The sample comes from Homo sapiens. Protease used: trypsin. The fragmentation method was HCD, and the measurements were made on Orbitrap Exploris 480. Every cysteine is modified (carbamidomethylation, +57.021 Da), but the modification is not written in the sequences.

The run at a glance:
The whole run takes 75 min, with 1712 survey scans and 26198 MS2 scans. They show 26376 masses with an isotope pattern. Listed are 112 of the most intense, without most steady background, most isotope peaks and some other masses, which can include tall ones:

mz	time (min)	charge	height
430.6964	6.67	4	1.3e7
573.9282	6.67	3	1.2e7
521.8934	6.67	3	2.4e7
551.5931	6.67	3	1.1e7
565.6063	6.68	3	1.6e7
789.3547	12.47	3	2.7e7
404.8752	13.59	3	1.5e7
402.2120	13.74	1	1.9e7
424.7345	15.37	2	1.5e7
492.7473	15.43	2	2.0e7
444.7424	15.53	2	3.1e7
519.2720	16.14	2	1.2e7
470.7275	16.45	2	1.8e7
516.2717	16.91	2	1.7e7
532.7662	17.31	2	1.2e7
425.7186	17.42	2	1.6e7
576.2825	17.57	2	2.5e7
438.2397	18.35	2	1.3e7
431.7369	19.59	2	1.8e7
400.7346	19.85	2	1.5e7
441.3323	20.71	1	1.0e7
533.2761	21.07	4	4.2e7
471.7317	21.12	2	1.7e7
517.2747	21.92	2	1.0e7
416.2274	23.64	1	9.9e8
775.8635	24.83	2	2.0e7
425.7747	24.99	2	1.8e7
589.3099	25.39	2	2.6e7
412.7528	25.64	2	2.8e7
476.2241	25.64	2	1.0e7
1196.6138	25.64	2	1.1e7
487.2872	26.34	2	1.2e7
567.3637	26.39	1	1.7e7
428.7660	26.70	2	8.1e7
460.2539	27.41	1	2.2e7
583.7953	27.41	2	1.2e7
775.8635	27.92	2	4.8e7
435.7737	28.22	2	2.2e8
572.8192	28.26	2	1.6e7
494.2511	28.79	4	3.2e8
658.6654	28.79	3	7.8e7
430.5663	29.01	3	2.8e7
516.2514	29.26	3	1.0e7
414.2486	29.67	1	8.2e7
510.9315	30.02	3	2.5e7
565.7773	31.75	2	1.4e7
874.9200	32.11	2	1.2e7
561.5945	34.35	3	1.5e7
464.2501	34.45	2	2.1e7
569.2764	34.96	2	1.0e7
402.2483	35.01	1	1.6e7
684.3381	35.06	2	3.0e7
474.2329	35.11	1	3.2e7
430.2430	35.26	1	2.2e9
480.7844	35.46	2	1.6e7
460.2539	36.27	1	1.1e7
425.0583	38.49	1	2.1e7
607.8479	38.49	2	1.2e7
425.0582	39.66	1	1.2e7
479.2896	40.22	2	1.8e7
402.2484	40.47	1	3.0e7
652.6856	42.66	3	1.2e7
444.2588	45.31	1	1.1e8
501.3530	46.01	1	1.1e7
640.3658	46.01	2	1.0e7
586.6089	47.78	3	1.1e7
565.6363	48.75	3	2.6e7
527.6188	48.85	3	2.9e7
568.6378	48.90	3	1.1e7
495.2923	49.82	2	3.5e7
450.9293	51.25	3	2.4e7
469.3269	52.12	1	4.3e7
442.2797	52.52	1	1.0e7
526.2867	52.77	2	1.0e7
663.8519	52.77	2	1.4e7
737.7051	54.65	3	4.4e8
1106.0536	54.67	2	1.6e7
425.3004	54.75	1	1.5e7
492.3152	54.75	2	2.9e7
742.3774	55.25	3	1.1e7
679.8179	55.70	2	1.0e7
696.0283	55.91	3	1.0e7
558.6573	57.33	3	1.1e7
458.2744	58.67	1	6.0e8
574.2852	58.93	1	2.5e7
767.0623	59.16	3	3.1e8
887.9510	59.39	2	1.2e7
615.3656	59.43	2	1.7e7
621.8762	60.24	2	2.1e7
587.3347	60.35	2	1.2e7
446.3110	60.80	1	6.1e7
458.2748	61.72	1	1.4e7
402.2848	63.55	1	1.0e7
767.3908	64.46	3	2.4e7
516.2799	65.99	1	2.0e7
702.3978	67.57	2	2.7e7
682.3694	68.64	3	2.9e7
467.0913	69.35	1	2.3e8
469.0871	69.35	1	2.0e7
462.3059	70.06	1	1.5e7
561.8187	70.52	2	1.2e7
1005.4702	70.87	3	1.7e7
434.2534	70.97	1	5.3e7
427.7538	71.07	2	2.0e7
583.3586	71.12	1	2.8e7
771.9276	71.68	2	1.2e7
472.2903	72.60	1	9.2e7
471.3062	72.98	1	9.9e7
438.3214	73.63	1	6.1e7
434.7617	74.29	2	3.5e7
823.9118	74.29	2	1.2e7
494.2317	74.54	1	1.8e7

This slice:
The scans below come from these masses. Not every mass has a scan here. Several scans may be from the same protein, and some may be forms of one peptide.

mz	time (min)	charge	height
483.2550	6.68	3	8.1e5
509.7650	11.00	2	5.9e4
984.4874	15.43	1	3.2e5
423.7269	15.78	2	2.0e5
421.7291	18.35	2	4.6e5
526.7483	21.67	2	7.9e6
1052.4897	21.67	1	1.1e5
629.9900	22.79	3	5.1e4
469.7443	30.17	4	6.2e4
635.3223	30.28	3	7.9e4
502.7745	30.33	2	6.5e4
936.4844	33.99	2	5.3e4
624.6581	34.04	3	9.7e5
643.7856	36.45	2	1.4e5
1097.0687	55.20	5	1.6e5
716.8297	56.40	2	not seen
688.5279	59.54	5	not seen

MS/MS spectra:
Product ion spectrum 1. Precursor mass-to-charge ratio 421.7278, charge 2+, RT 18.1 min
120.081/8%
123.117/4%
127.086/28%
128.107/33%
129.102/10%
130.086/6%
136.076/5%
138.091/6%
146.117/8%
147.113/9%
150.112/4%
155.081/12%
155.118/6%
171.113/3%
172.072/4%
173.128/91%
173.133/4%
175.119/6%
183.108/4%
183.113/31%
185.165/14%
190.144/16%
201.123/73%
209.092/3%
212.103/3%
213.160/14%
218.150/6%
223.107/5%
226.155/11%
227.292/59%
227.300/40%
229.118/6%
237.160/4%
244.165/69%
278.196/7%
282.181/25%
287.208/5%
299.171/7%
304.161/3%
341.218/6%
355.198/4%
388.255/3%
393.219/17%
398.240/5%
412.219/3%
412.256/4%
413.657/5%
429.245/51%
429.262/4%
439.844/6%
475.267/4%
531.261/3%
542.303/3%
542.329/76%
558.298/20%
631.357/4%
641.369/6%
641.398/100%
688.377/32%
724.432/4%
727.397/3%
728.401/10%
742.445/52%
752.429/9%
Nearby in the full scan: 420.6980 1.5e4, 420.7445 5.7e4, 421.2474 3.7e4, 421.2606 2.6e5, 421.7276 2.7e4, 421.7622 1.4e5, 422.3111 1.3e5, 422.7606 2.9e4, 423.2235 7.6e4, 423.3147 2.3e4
Peaks accounted for: 147.113 -> y1, 218.150 -> y2, 475.267 -> y4, 631.357 -> y6, 688.377 -> y7, 393.219 -> y8(2+), 155.081 -> b2, 212.103 -> b3, 129.102 -> y1-H2O, 130.086 -> y1-NH3, 201.123 -> y2-NH3, 127.086 -> a2
Best hit: GPGGVWAAK
Assignment confidence: 0.98
Protein: Serum amyloid A-4 protein (SAA4, P35542)
Looks chimeric with: VTVLGQPK, charge 2, m/z 421.26; its peaks: 244.165 -> y2, 429.245 -> y4, 542.329 -> y5, 641.398 -> y6, 742.445 -> y7

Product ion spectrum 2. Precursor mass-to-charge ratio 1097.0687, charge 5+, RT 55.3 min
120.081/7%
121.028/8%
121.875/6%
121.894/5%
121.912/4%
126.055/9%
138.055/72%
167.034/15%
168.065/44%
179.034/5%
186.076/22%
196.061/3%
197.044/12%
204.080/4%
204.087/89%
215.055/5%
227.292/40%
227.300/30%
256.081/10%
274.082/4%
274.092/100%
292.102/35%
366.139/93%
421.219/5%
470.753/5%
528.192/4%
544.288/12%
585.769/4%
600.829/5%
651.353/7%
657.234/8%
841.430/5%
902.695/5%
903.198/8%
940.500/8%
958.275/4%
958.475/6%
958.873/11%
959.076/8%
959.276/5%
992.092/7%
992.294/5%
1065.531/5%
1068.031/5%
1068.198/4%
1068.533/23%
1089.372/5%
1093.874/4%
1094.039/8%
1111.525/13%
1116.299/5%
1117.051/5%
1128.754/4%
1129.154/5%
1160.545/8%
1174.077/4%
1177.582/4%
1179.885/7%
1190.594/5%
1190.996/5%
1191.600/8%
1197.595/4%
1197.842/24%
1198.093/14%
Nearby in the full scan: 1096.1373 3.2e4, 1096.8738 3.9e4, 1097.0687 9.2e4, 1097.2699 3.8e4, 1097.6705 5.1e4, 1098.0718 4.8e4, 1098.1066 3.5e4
Peaks accounted for: none made
Best hit: not identified

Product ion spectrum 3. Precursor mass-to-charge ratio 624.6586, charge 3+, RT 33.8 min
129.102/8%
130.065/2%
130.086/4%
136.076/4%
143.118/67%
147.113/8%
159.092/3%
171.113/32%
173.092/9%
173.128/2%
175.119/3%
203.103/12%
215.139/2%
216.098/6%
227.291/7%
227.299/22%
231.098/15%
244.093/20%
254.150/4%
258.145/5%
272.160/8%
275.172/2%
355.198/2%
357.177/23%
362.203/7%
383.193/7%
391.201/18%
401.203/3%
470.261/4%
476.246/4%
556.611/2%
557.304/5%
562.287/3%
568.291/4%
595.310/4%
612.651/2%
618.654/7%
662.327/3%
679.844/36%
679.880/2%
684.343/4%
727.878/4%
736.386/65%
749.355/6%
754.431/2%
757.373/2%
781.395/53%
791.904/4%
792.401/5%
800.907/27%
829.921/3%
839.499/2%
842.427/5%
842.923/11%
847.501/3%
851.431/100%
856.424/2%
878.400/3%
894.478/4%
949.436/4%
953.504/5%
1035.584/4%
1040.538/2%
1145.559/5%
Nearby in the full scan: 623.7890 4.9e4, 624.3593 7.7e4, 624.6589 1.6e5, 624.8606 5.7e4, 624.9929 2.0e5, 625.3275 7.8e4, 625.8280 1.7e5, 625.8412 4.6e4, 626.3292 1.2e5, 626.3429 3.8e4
Peaks accounted for: 147.113 -> y1, 275.172 -> y2, 362.203 -> y3, 476.246 -> y4, 662.327 -> y5, 749.355 -> y6, 878.400 -> y7, 949.436 -> y8, 1145.559 -> y10, 679.844 -> y12(2+), 736.386 -> y13(2+), 800.907 -> y14(2+), 851.431 -> y15(2+), 171.113 -> b2, 272.160 -> b3, 401.203 -> b4, 129.102 -> y1-H2O, 130.086 -> y1-NH3, 258.145 -> y2-NH3, 173.092 -> y3-NH3(2+), 727.878 -> y13-NH3(2+), 791.904 -> y14-H2O(2+), 792.401 -> y14-NH3(2+), 842.427 -> y15-H2O(2+), 842.923 -> y15-NH3(2+), 254.150 -> b3-H2O, 383.193 -> b4-H2O, 143.118 -> a2, 618.654 -> precursor-H2O(3+), 203.103 -> internal-TE-CO, 216.098 -> internal-SQ, 231.098 -> internal-TE, 159.092 -> imm W
Best hit: AVTELGRPVAESWNSQK
Assignment confidence: 0.99
Protein: HLA class II histocompatibility antigen, DR beta 3 chain (HLA-DRB3, P79483)

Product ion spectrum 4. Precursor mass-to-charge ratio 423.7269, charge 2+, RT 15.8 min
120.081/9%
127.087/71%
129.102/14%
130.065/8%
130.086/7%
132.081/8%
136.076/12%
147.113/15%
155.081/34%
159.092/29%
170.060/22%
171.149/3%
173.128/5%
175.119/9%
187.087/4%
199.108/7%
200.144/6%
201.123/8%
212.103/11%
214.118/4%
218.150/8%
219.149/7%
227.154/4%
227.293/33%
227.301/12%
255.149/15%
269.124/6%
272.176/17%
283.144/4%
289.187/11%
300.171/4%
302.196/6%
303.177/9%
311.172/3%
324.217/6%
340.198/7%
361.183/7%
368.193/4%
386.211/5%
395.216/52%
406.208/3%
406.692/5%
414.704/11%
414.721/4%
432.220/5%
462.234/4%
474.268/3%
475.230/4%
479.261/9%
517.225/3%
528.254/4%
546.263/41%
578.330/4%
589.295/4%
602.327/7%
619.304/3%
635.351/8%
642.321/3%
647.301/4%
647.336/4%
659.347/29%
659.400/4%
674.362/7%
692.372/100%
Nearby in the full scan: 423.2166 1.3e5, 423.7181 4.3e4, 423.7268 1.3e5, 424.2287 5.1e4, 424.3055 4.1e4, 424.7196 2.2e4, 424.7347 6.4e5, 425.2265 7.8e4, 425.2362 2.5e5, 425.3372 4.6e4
Against scan 1, the neutral mass is about 4.00 Da heavier. Shared peaks include scan 1's b2, b3, y1 and y2. Moved by the same mass, divided by the ion's charge: scan 1's y4 to 479.261, y6 to 635.351, y7 to 692.372, y8(2+) to 395.216.
Peaks accounted for: 147.113 -> y1, 218.150 -> y2, 289.187 -> y3, 479.261 -> y4, 578.330 -> y5, 635.351 -> y6, 692.372 -> y7, 395.216 -> y8(2+), 155.081 -> b2, 212.103 -> b3, 269.124 -> b4, 368.193 -> b5, 129.102 -> y1-H2O, 130.086 -> y1-NH3, 201.123 -> y2-NH3, 462.234 -> y4-NH3, 127.087 -> a2, 340.198 -> a5, 414.721 -> precursor-H2O(2+), 214.118 -> internal-GGV, 311.172 -> internal-PGGV, 159.092 -> imm W
Best hit: GPGGVW(+3.99)AAK
Assignment confidence: 0.90
Protein: Serum amyloid A-4 protein (SAA4, P35542)

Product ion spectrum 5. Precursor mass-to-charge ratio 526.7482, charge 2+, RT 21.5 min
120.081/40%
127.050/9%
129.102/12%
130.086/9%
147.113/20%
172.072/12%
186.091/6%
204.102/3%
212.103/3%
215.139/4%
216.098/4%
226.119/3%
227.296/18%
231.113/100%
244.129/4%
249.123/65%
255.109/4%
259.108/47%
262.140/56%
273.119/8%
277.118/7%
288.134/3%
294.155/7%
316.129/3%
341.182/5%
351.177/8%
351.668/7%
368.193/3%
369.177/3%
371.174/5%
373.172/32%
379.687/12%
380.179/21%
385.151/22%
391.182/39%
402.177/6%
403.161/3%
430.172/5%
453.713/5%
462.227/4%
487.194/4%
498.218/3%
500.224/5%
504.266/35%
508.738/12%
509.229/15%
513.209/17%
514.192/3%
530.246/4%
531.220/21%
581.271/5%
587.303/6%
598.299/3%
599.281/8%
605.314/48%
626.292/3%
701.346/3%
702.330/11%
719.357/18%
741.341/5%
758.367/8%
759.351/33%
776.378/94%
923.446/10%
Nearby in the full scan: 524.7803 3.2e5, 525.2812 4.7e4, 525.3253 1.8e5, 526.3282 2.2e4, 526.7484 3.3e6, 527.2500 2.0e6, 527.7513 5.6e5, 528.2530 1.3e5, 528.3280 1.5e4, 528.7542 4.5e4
Peaks accounted for: 147.113 -> y1, 262.140 -> y2, 391.182 -> y3, 504.266 -> y4, 605.314 -> y5, 719.357 -> y6, 776.378 -> y7, 923.446 -> y8, 462.227 -> y8(2+), 277.118 -> b2, 129.102 -> y1-H2O, 130.086 -> y1-NH3, 244.129 -> y2-H2O, 373.172 -> y3-H2O, 587.303 -> y5-H2O, 294.155 -> y5-H2O(2+), 701.346 -> y6-H2O, 702.330 -> y6-NH3, 351.177 -> y6-H2O(2+), 351.668 -> y6-NH3(2+), 758.367 -> y7-H2O, 759.351 -> y7-NH3, 379.687 -> y7-H2O(2+), 380.179 -> y7-NH3(2+), 453.713 -> y8-NH3(2+), 259.108 -> b2-H2O, 316.129 -> b3-H2O, 430.172 -> b4-H2O, 531.220 -> b5-H2O, 249.123 -> a2, 172.072 -> internal-GN, 215.139 -> internal-TL, 216.098 -> internal-NT, 255.109 -> internal-GNT-H2O, 273.119 -> internal-GNT, 120.081 -> imm F
Best hit: EFGNTLEDK
Assignment confidence: 0.99
Protein: Apolipoprotein C-I (APOC1, P02654)

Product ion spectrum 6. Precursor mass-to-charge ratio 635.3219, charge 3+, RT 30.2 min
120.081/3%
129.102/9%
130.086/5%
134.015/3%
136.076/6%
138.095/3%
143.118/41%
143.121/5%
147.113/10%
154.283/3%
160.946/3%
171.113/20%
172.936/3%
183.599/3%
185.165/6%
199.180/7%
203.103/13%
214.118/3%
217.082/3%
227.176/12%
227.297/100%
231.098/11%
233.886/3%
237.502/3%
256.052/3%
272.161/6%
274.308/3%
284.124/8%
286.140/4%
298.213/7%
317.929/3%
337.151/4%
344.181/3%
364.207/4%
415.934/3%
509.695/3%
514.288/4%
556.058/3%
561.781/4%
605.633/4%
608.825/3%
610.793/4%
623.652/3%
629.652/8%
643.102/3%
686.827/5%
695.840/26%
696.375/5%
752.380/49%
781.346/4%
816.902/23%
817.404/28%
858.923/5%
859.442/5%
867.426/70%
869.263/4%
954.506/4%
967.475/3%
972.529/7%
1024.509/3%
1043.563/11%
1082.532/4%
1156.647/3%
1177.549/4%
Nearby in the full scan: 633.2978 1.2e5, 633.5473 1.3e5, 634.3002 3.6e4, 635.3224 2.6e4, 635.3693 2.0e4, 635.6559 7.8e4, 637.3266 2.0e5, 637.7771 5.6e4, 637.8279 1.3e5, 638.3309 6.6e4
Peaks accounted for: 147.113 -> y1, 781.346 -> y6, 1177.549 -> y10, 695.840 -> y12(2+), 752.380 -> y13(2+), 816.902 -> y14(2+), 867.426 -> y15(2+), 171.113 -> b2, 272.161 -> b3, 514.288 -> b5, 364.207 -> b7(2+), 129.102 -> y1-H2O, 130.086 -> y1-NH3, 686.827 -> y12-H2O(2+), 143.118 -> a2, 629.652 -> precursor-NH3(3+), 203.103 -> internal-TE-CO, 217.082 -> internal-ES, 231.098 -> internal-TE, 344.181 -> internal-TEL, 817.404 -> y14(2+)+i
Best hit: AVTELGRPVAESW(+31.99)NSQK
Assignment confidence: 0.35
Protein: HLA class II histocompatibility antigen, DR beta 3 chain (HLA-DRB3, P79483), if the peptide is right

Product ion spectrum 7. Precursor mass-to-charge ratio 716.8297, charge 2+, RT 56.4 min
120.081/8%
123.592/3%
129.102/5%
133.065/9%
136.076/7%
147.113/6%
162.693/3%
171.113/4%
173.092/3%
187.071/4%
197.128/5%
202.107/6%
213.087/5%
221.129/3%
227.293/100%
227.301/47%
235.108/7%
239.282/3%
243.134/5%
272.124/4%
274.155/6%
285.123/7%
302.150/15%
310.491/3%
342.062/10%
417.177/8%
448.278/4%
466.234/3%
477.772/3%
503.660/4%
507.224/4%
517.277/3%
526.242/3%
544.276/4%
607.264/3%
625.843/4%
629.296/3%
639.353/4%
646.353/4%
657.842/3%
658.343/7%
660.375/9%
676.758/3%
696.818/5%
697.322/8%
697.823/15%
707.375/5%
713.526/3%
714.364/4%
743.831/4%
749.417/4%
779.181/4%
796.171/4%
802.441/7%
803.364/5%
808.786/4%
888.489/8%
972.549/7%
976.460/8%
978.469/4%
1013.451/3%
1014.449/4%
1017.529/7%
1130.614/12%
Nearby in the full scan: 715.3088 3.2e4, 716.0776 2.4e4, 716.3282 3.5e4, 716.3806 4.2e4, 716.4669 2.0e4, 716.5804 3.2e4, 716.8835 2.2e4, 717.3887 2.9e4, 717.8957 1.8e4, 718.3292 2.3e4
Peaks accounted for: none made
Best hit: not identified

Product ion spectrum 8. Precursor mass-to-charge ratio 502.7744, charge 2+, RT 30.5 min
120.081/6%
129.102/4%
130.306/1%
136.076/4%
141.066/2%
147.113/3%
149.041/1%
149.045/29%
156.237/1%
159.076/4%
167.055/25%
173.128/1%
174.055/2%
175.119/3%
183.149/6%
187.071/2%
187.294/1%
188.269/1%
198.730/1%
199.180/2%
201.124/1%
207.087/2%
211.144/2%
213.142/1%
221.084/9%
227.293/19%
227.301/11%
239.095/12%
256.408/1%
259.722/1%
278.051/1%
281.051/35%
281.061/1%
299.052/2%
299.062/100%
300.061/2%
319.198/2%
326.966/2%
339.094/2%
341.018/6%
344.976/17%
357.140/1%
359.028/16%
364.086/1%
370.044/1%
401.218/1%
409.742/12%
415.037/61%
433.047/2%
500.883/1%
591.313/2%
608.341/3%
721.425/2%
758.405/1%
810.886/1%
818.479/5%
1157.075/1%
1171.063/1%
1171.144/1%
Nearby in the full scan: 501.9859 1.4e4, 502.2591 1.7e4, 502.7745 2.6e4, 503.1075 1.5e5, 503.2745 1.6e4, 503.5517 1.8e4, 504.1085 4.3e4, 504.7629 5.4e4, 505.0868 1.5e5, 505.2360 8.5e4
Peaks accounted for: 147.113 -> y1, 319.198 -> y3, 608.341 -> y5, 721.425 -> y6, 818.479 -> y7, 409.742 -> y7(2+), 187.071 -> b2, 129.102 -> y1-H2O, 201.124 -> y2-NH3, 591.313 -> y5-NH3, 159.076 -> a2
Best hit: GEPIW(+3.99)VTAK
Assignment confidence: 0.40
Protein: Ectonucleotide pyrophosphatase/phosphodiesterase family member 1 (ENPP1, P22413), if the peptide is right

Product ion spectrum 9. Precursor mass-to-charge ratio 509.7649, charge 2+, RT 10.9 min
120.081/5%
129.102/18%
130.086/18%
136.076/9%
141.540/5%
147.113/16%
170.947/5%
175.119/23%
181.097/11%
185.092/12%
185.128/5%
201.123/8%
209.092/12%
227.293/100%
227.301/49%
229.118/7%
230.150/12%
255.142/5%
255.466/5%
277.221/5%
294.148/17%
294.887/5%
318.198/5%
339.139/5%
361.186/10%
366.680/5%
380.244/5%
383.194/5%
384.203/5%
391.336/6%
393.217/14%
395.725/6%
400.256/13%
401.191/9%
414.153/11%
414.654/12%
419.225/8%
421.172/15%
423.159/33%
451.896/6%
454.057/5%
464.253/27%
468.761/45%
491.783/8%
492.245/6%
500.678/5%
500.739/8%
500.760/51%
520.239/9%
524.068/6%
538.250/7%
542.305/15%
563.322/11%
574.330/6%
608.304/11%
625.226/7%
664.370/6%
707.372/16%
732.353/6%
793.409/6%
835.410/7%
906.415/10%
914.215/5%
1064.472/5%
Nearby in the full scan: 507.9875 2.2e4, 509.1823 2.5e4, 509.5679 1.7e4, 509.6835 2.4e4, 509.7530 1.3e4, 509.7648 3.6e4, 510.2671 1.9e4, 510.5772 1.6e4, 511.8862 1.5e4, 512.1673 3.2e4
Peaks accounted for: 147.113 -> y1, 294.148 -> y2, 393.217 -> y3, 464.253 -> y4, 563.322 -> y5, 664.370 -> y6, 793.409 -> y7, 129.102 -> y1-H2O, 130.086 -> y1-NH3, 230.150 -> y2-CH4SO, 400.256 -> y4-CH4SO, 209.092 -> b2-NH3, 538.250 -> b5-NH3, 608.304 -> b6-H2O, 707.372 -> b7-H2O, 500.760 -> precursor-H2O(2+)
Best hit: QPETVAVM(+15.99)K
Assignment confidence: 0.99
Protein: Carboxypeptidase M (CPM, P14384)

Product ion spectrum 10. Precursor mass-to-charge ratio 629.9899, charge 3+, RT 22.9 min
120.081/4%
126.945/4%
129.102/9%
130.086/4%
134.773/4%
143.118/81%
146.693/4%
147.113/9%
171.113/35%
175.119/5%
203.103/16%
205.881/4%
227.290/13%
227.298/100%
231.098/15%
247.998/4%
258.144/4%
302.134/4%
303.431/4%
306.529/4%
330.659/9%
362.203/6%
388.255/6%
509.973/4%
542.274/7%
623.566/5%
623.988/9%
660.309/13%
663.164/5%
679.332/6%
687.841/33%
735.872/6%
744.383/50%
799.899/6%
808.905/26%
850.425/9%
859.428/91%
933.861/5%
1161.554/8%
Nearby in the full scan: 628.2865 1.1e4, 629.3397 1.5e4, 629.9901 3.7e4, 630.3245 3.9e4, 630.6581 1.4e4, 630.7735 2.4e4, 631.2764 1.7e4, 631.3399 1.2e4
Peaks accounted for: 147.113 -> y1, 362.203 -> y3, 1161.554 -> y10, 687.841 -> y12(2+), 744.383 -> y13(2+), 808.905 -> y14(2+), 859.428 -> y15(2+), 171.113 -> b2, 129.102 -> y1-H2O, 130.086 -> y1-NH3, 258.144 -> y2-NH3, 660.309 -> y5-H2O, 330.659 -> y5-H2O(2+), 679.332 -> y12-NH3(2+), 735.872 -> y13-NH3(2+), 799.899 -> y14-H2O(2+), 850.425 -> y15-H2O(2+), 143.118 -> a2, 623.988 -> precursor-H2O(3+), 203.103 -> internal-TE-CO, 231.098 -> internal-TE
Best hit: AVTELGRPVAESW(+15.99)NSQK
Assignment confidence: 0.25
Next best: AVTELGRP(+15.99)VAESWNSQK (confidence 0.15)
The doubt is over which residue is modified.
Protein: HLA class II histocompatibility antigen, DR beta 3 chain (HLA-DRB3, P79483), if the peptide is right

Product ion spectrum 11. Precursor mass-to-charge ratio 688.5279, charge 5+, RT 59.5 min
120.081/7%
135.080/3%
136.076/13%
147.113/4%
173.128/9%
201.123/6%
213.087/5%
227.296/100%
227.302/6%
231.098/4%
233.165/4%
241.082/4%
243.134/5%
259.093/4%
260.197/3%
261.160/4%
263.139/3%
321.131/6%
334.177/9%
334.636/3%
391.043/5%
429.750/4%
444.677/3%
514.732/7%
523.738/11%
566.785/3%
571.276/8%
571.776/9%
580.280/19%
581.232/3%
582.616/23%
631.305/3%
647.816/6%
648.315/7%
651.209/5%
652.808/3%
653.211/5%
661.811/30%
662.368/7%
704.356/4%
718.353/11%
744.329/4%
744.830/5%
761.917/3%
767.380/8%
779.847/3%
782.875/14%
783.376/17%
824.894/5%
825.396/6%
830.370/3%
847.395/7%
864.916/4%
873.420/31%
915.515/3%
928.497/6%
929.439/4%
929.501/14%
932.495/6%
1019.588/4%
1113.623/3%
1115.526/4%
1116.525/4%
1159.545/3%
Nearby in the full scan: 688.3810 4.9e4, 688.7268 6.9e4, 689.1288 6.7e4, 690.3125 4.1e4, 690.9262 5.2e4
Peaks accounted for: 147.113 -> y1, 260.197 -> y2, 662.368 -> y6, 429.750 -> y8(2+), 915.515 -> y9, 767.380 -> y15(2+), 824.894 -> y16(2+), 873.420 -> y17(2+), 582.616 -> y17(3+), 523.738 -> b8(2+), 1159.545 -> b9, 580.280 -> b9(2+), 661.811 -> b10(2+), 718.353 -> b11(2+), 782.875 -> b12(2+), 847.395 -> b13(2+), 514.732 -> b8-H2O(2+), 571.276 -> b9-H2O(2+), 652.808 -> b10-H2O(2+), 213.087 -> internal-PD, 231.098 -> internal-EE-CO, 241.082 -> internal-EE-H2O, 243.134 -> internal-LE, 259.093 -> internal-EE, 581.232 -> internal-PDSSGH, 120.081 -> imm F, 136.076 -> imm Y, 571.776 -> b9-H2O(2+)+i, 783.376 -> b12(2+)+i, 825.396 -> y16(2+)+i
Best hit: DERPHFYTLYLEEPDSSGHSYGPVSSEVIK
Assignment confidence: 0.90
Protein: Ectonucleotide pyrophosphatase/phosphodiesterase family member 1 (ENPP1, P22413)

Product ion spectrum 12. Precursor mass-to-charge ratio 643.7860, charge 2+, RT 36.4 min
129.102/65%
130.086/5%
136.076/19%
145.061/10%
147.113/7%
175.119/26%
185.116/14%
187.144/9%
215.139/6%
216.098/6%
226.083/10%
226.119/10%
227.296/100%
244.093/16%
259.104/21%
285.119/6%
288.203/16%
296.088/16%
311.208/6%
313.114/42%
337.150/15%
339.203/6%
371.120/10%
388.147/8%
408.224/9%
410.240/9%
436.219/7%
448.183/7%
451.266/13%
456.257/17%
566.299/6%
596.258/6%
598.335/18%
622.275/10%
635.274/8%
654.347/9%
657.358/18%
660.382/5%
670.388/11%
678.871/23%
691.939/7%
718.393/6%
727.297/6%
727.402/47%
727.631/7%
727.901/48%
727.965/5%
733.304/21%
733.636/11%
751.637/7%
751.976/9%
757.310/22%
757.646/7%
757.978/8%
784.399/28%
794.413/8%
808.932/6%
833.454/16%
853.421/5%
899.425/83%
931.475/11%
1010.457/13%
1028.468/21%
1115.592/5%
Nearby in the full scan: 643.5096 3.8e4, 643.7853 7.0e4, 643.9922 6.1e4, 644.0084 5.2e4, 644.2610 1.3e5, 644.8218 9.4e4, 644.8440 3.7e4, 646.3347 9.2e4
Peaks accounted for: 175.119 -> y1, 288.203 -> y2, 451.266 -> y3, 598.335 -> y4, 784.399 -> y6, 899.425 -> y7, 1028.468 -> y8, 145.061 -> b2, 259.104 -> b3, 388.147 -> b4, 1010.457 -> y8-H2O, 371.120 -> b4-NH3, 635.274 -> precursor-NH3(2+), 136.076 -> imm Y
Best hit: SGNEN(+0.98)GEFYLR
Assignment confidence: 0.99
Protein: EGF-containing fibulin-like extracellular matrix protein 1 (EFEMP1, Q12805)

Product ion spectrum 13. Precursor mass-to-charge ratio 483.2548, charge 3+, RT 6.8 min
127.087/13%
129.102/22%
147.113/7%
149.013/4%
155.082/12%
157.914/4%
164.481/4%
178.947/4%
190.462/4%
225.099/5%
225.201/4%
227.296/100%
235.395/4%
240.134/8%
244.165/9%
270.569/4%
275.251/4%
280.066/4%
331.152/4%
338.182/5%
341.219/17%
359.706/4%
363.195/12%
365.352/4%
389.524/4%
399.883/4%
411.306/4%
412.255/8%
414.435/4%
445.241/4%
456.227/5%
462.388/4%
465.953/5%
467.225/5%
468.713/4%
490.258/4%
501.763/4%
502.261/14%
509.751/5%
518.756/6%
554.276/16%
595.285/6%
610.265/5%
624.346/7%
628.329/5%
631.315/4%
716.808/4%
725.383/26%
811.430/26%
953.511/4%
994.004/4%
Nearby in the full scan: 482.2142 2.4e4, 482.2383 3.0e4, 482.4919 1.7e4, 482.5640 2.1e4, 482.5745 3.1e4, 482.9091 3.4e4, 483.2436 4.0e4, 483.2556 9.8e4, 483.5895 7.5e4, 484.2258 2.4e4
Peaks accounted for: 147.113 -> y1, 244.165 -> y2, 341.219 -> y3, 412.255 -> y4, 628.329 -> y6, 725.383 -> y7, 363.195 -> y7(2+), 225.099 -> b2, 338.182 -> b3, 467.225 -> b4, 595.285 -> b5, 518.756 -> b9(2+), 554.276 -> b10(2+), 129.102 -> y1-H2O, 509.751 -> b9-H2O(2+)
Best hit: HSLEQKPTDAPPK
Assignment confidence: 0.99
Protein: HLA class II histocompatibility antigen gamma chain (CD74, P04233)

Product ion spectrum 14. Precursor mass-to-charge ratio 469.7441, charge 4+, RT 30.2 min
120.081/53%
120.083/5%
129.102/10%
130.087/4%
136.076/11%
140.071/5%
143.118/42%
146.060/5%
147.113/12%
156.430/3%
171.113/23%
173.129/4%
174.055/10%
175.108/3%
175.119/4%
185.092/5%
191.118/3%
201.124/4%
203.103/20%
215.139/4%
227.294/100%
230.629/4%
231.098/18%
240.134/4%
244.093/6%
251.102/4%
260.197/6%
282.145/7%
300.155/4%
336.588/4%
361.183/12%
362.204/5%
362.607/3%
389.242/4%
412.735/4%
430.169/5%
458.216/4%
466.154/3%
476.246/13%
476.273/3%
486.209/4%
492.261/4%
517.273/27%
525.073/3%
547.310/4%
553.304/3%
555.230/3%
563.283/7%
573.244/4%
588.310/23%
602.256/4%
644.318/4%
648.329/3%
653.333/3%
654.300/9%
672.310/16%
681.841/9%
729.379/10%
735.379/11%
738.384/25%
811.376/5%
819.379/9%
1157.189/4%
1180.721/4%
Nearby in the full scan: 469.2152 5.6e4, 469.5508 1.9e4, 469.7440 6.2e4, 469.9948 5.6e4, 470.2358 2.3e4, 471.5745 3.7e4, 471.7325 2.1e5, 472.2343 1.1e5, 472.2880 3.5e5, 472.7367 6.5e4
Compared with scan 3, this peptide measures about 3.99 Da heavier. Shared peaks include scan 3's b2, y1, y3 and y4. Moved by the same mass, divided by the ion's charge: that scan's y12(2+) to 681.841, y13(2+) to 738.384.
Peaks accounted for: 147.113 -> y1, 362.204 -> y3, 476.246 -> y4, 653.333 -> y11(2+), 681.841 -> y12(2+), 738.384 -> y13(2+), 171.113 -> b2, 412.735 -> b8(2+), 129.102 -> y1-H2O, 130.087 -> y1-NH3, 729.379 -> y13-H2O(2+), 143.118 -> a2, 282.145 -> internal-ELG-H2O, 300.155 -> internal-ELG
Best hit: AVTELGRPVAESW(+3.99)NSQK
Assignment confidence: 0.75
Protein: HLA class II histocompatibility antigen, DR beta 3 chain (HLA-DRB3, P79483), if the peptide is right

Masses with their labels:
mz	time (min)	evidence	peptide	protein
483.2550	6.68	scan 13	HSLEQKPTDAPPK	CD74
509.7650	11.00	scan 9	QPETVAVM(+15.99)K	CPM
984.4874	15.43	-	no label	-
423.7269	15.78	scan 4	GPGGVW(+3.99)AAK	SAA4
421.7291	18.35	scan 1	GPGGVWAAK	SAA4
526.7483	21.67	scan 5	EFGNTLEDK	APOC1
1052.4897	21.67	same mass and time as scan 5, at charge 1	EFGNTLEDK	APOC1
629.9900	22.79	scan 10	AVTELGRPVAESW(+15.99)NSQK (only a guess)	HLA-DRB3, if the peptide is right
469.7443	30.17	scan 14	AVTELGRPVAESW(+3.99)NSQK (uncertain)	HLA-DRB3, if the peptide is right
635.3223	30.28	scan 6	AVTELGRPVAESW(+31.99)NSQK (only a guess)	HLA-DRB3, if the peptide is right
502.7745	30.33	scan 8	GEPIW(+3.99)VTAK (only a guess)	ENPP1, if the peptide is right
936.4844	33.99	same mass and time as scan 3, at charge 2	AVTELGRPVAESWNSQK	HLA-DRB3
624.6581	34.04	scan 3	AVTELGRPVAESWNSQK	HLA-DRB3
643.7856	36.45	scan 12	SGNEN(+0.98)GEFYLR	EFEMP1
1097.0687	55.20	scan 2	no label	-
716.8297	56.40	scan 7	no label	-
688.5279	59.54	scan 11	DERPHFYTLYLEEPDSSGHSYGPVSSEVIK	ENPP1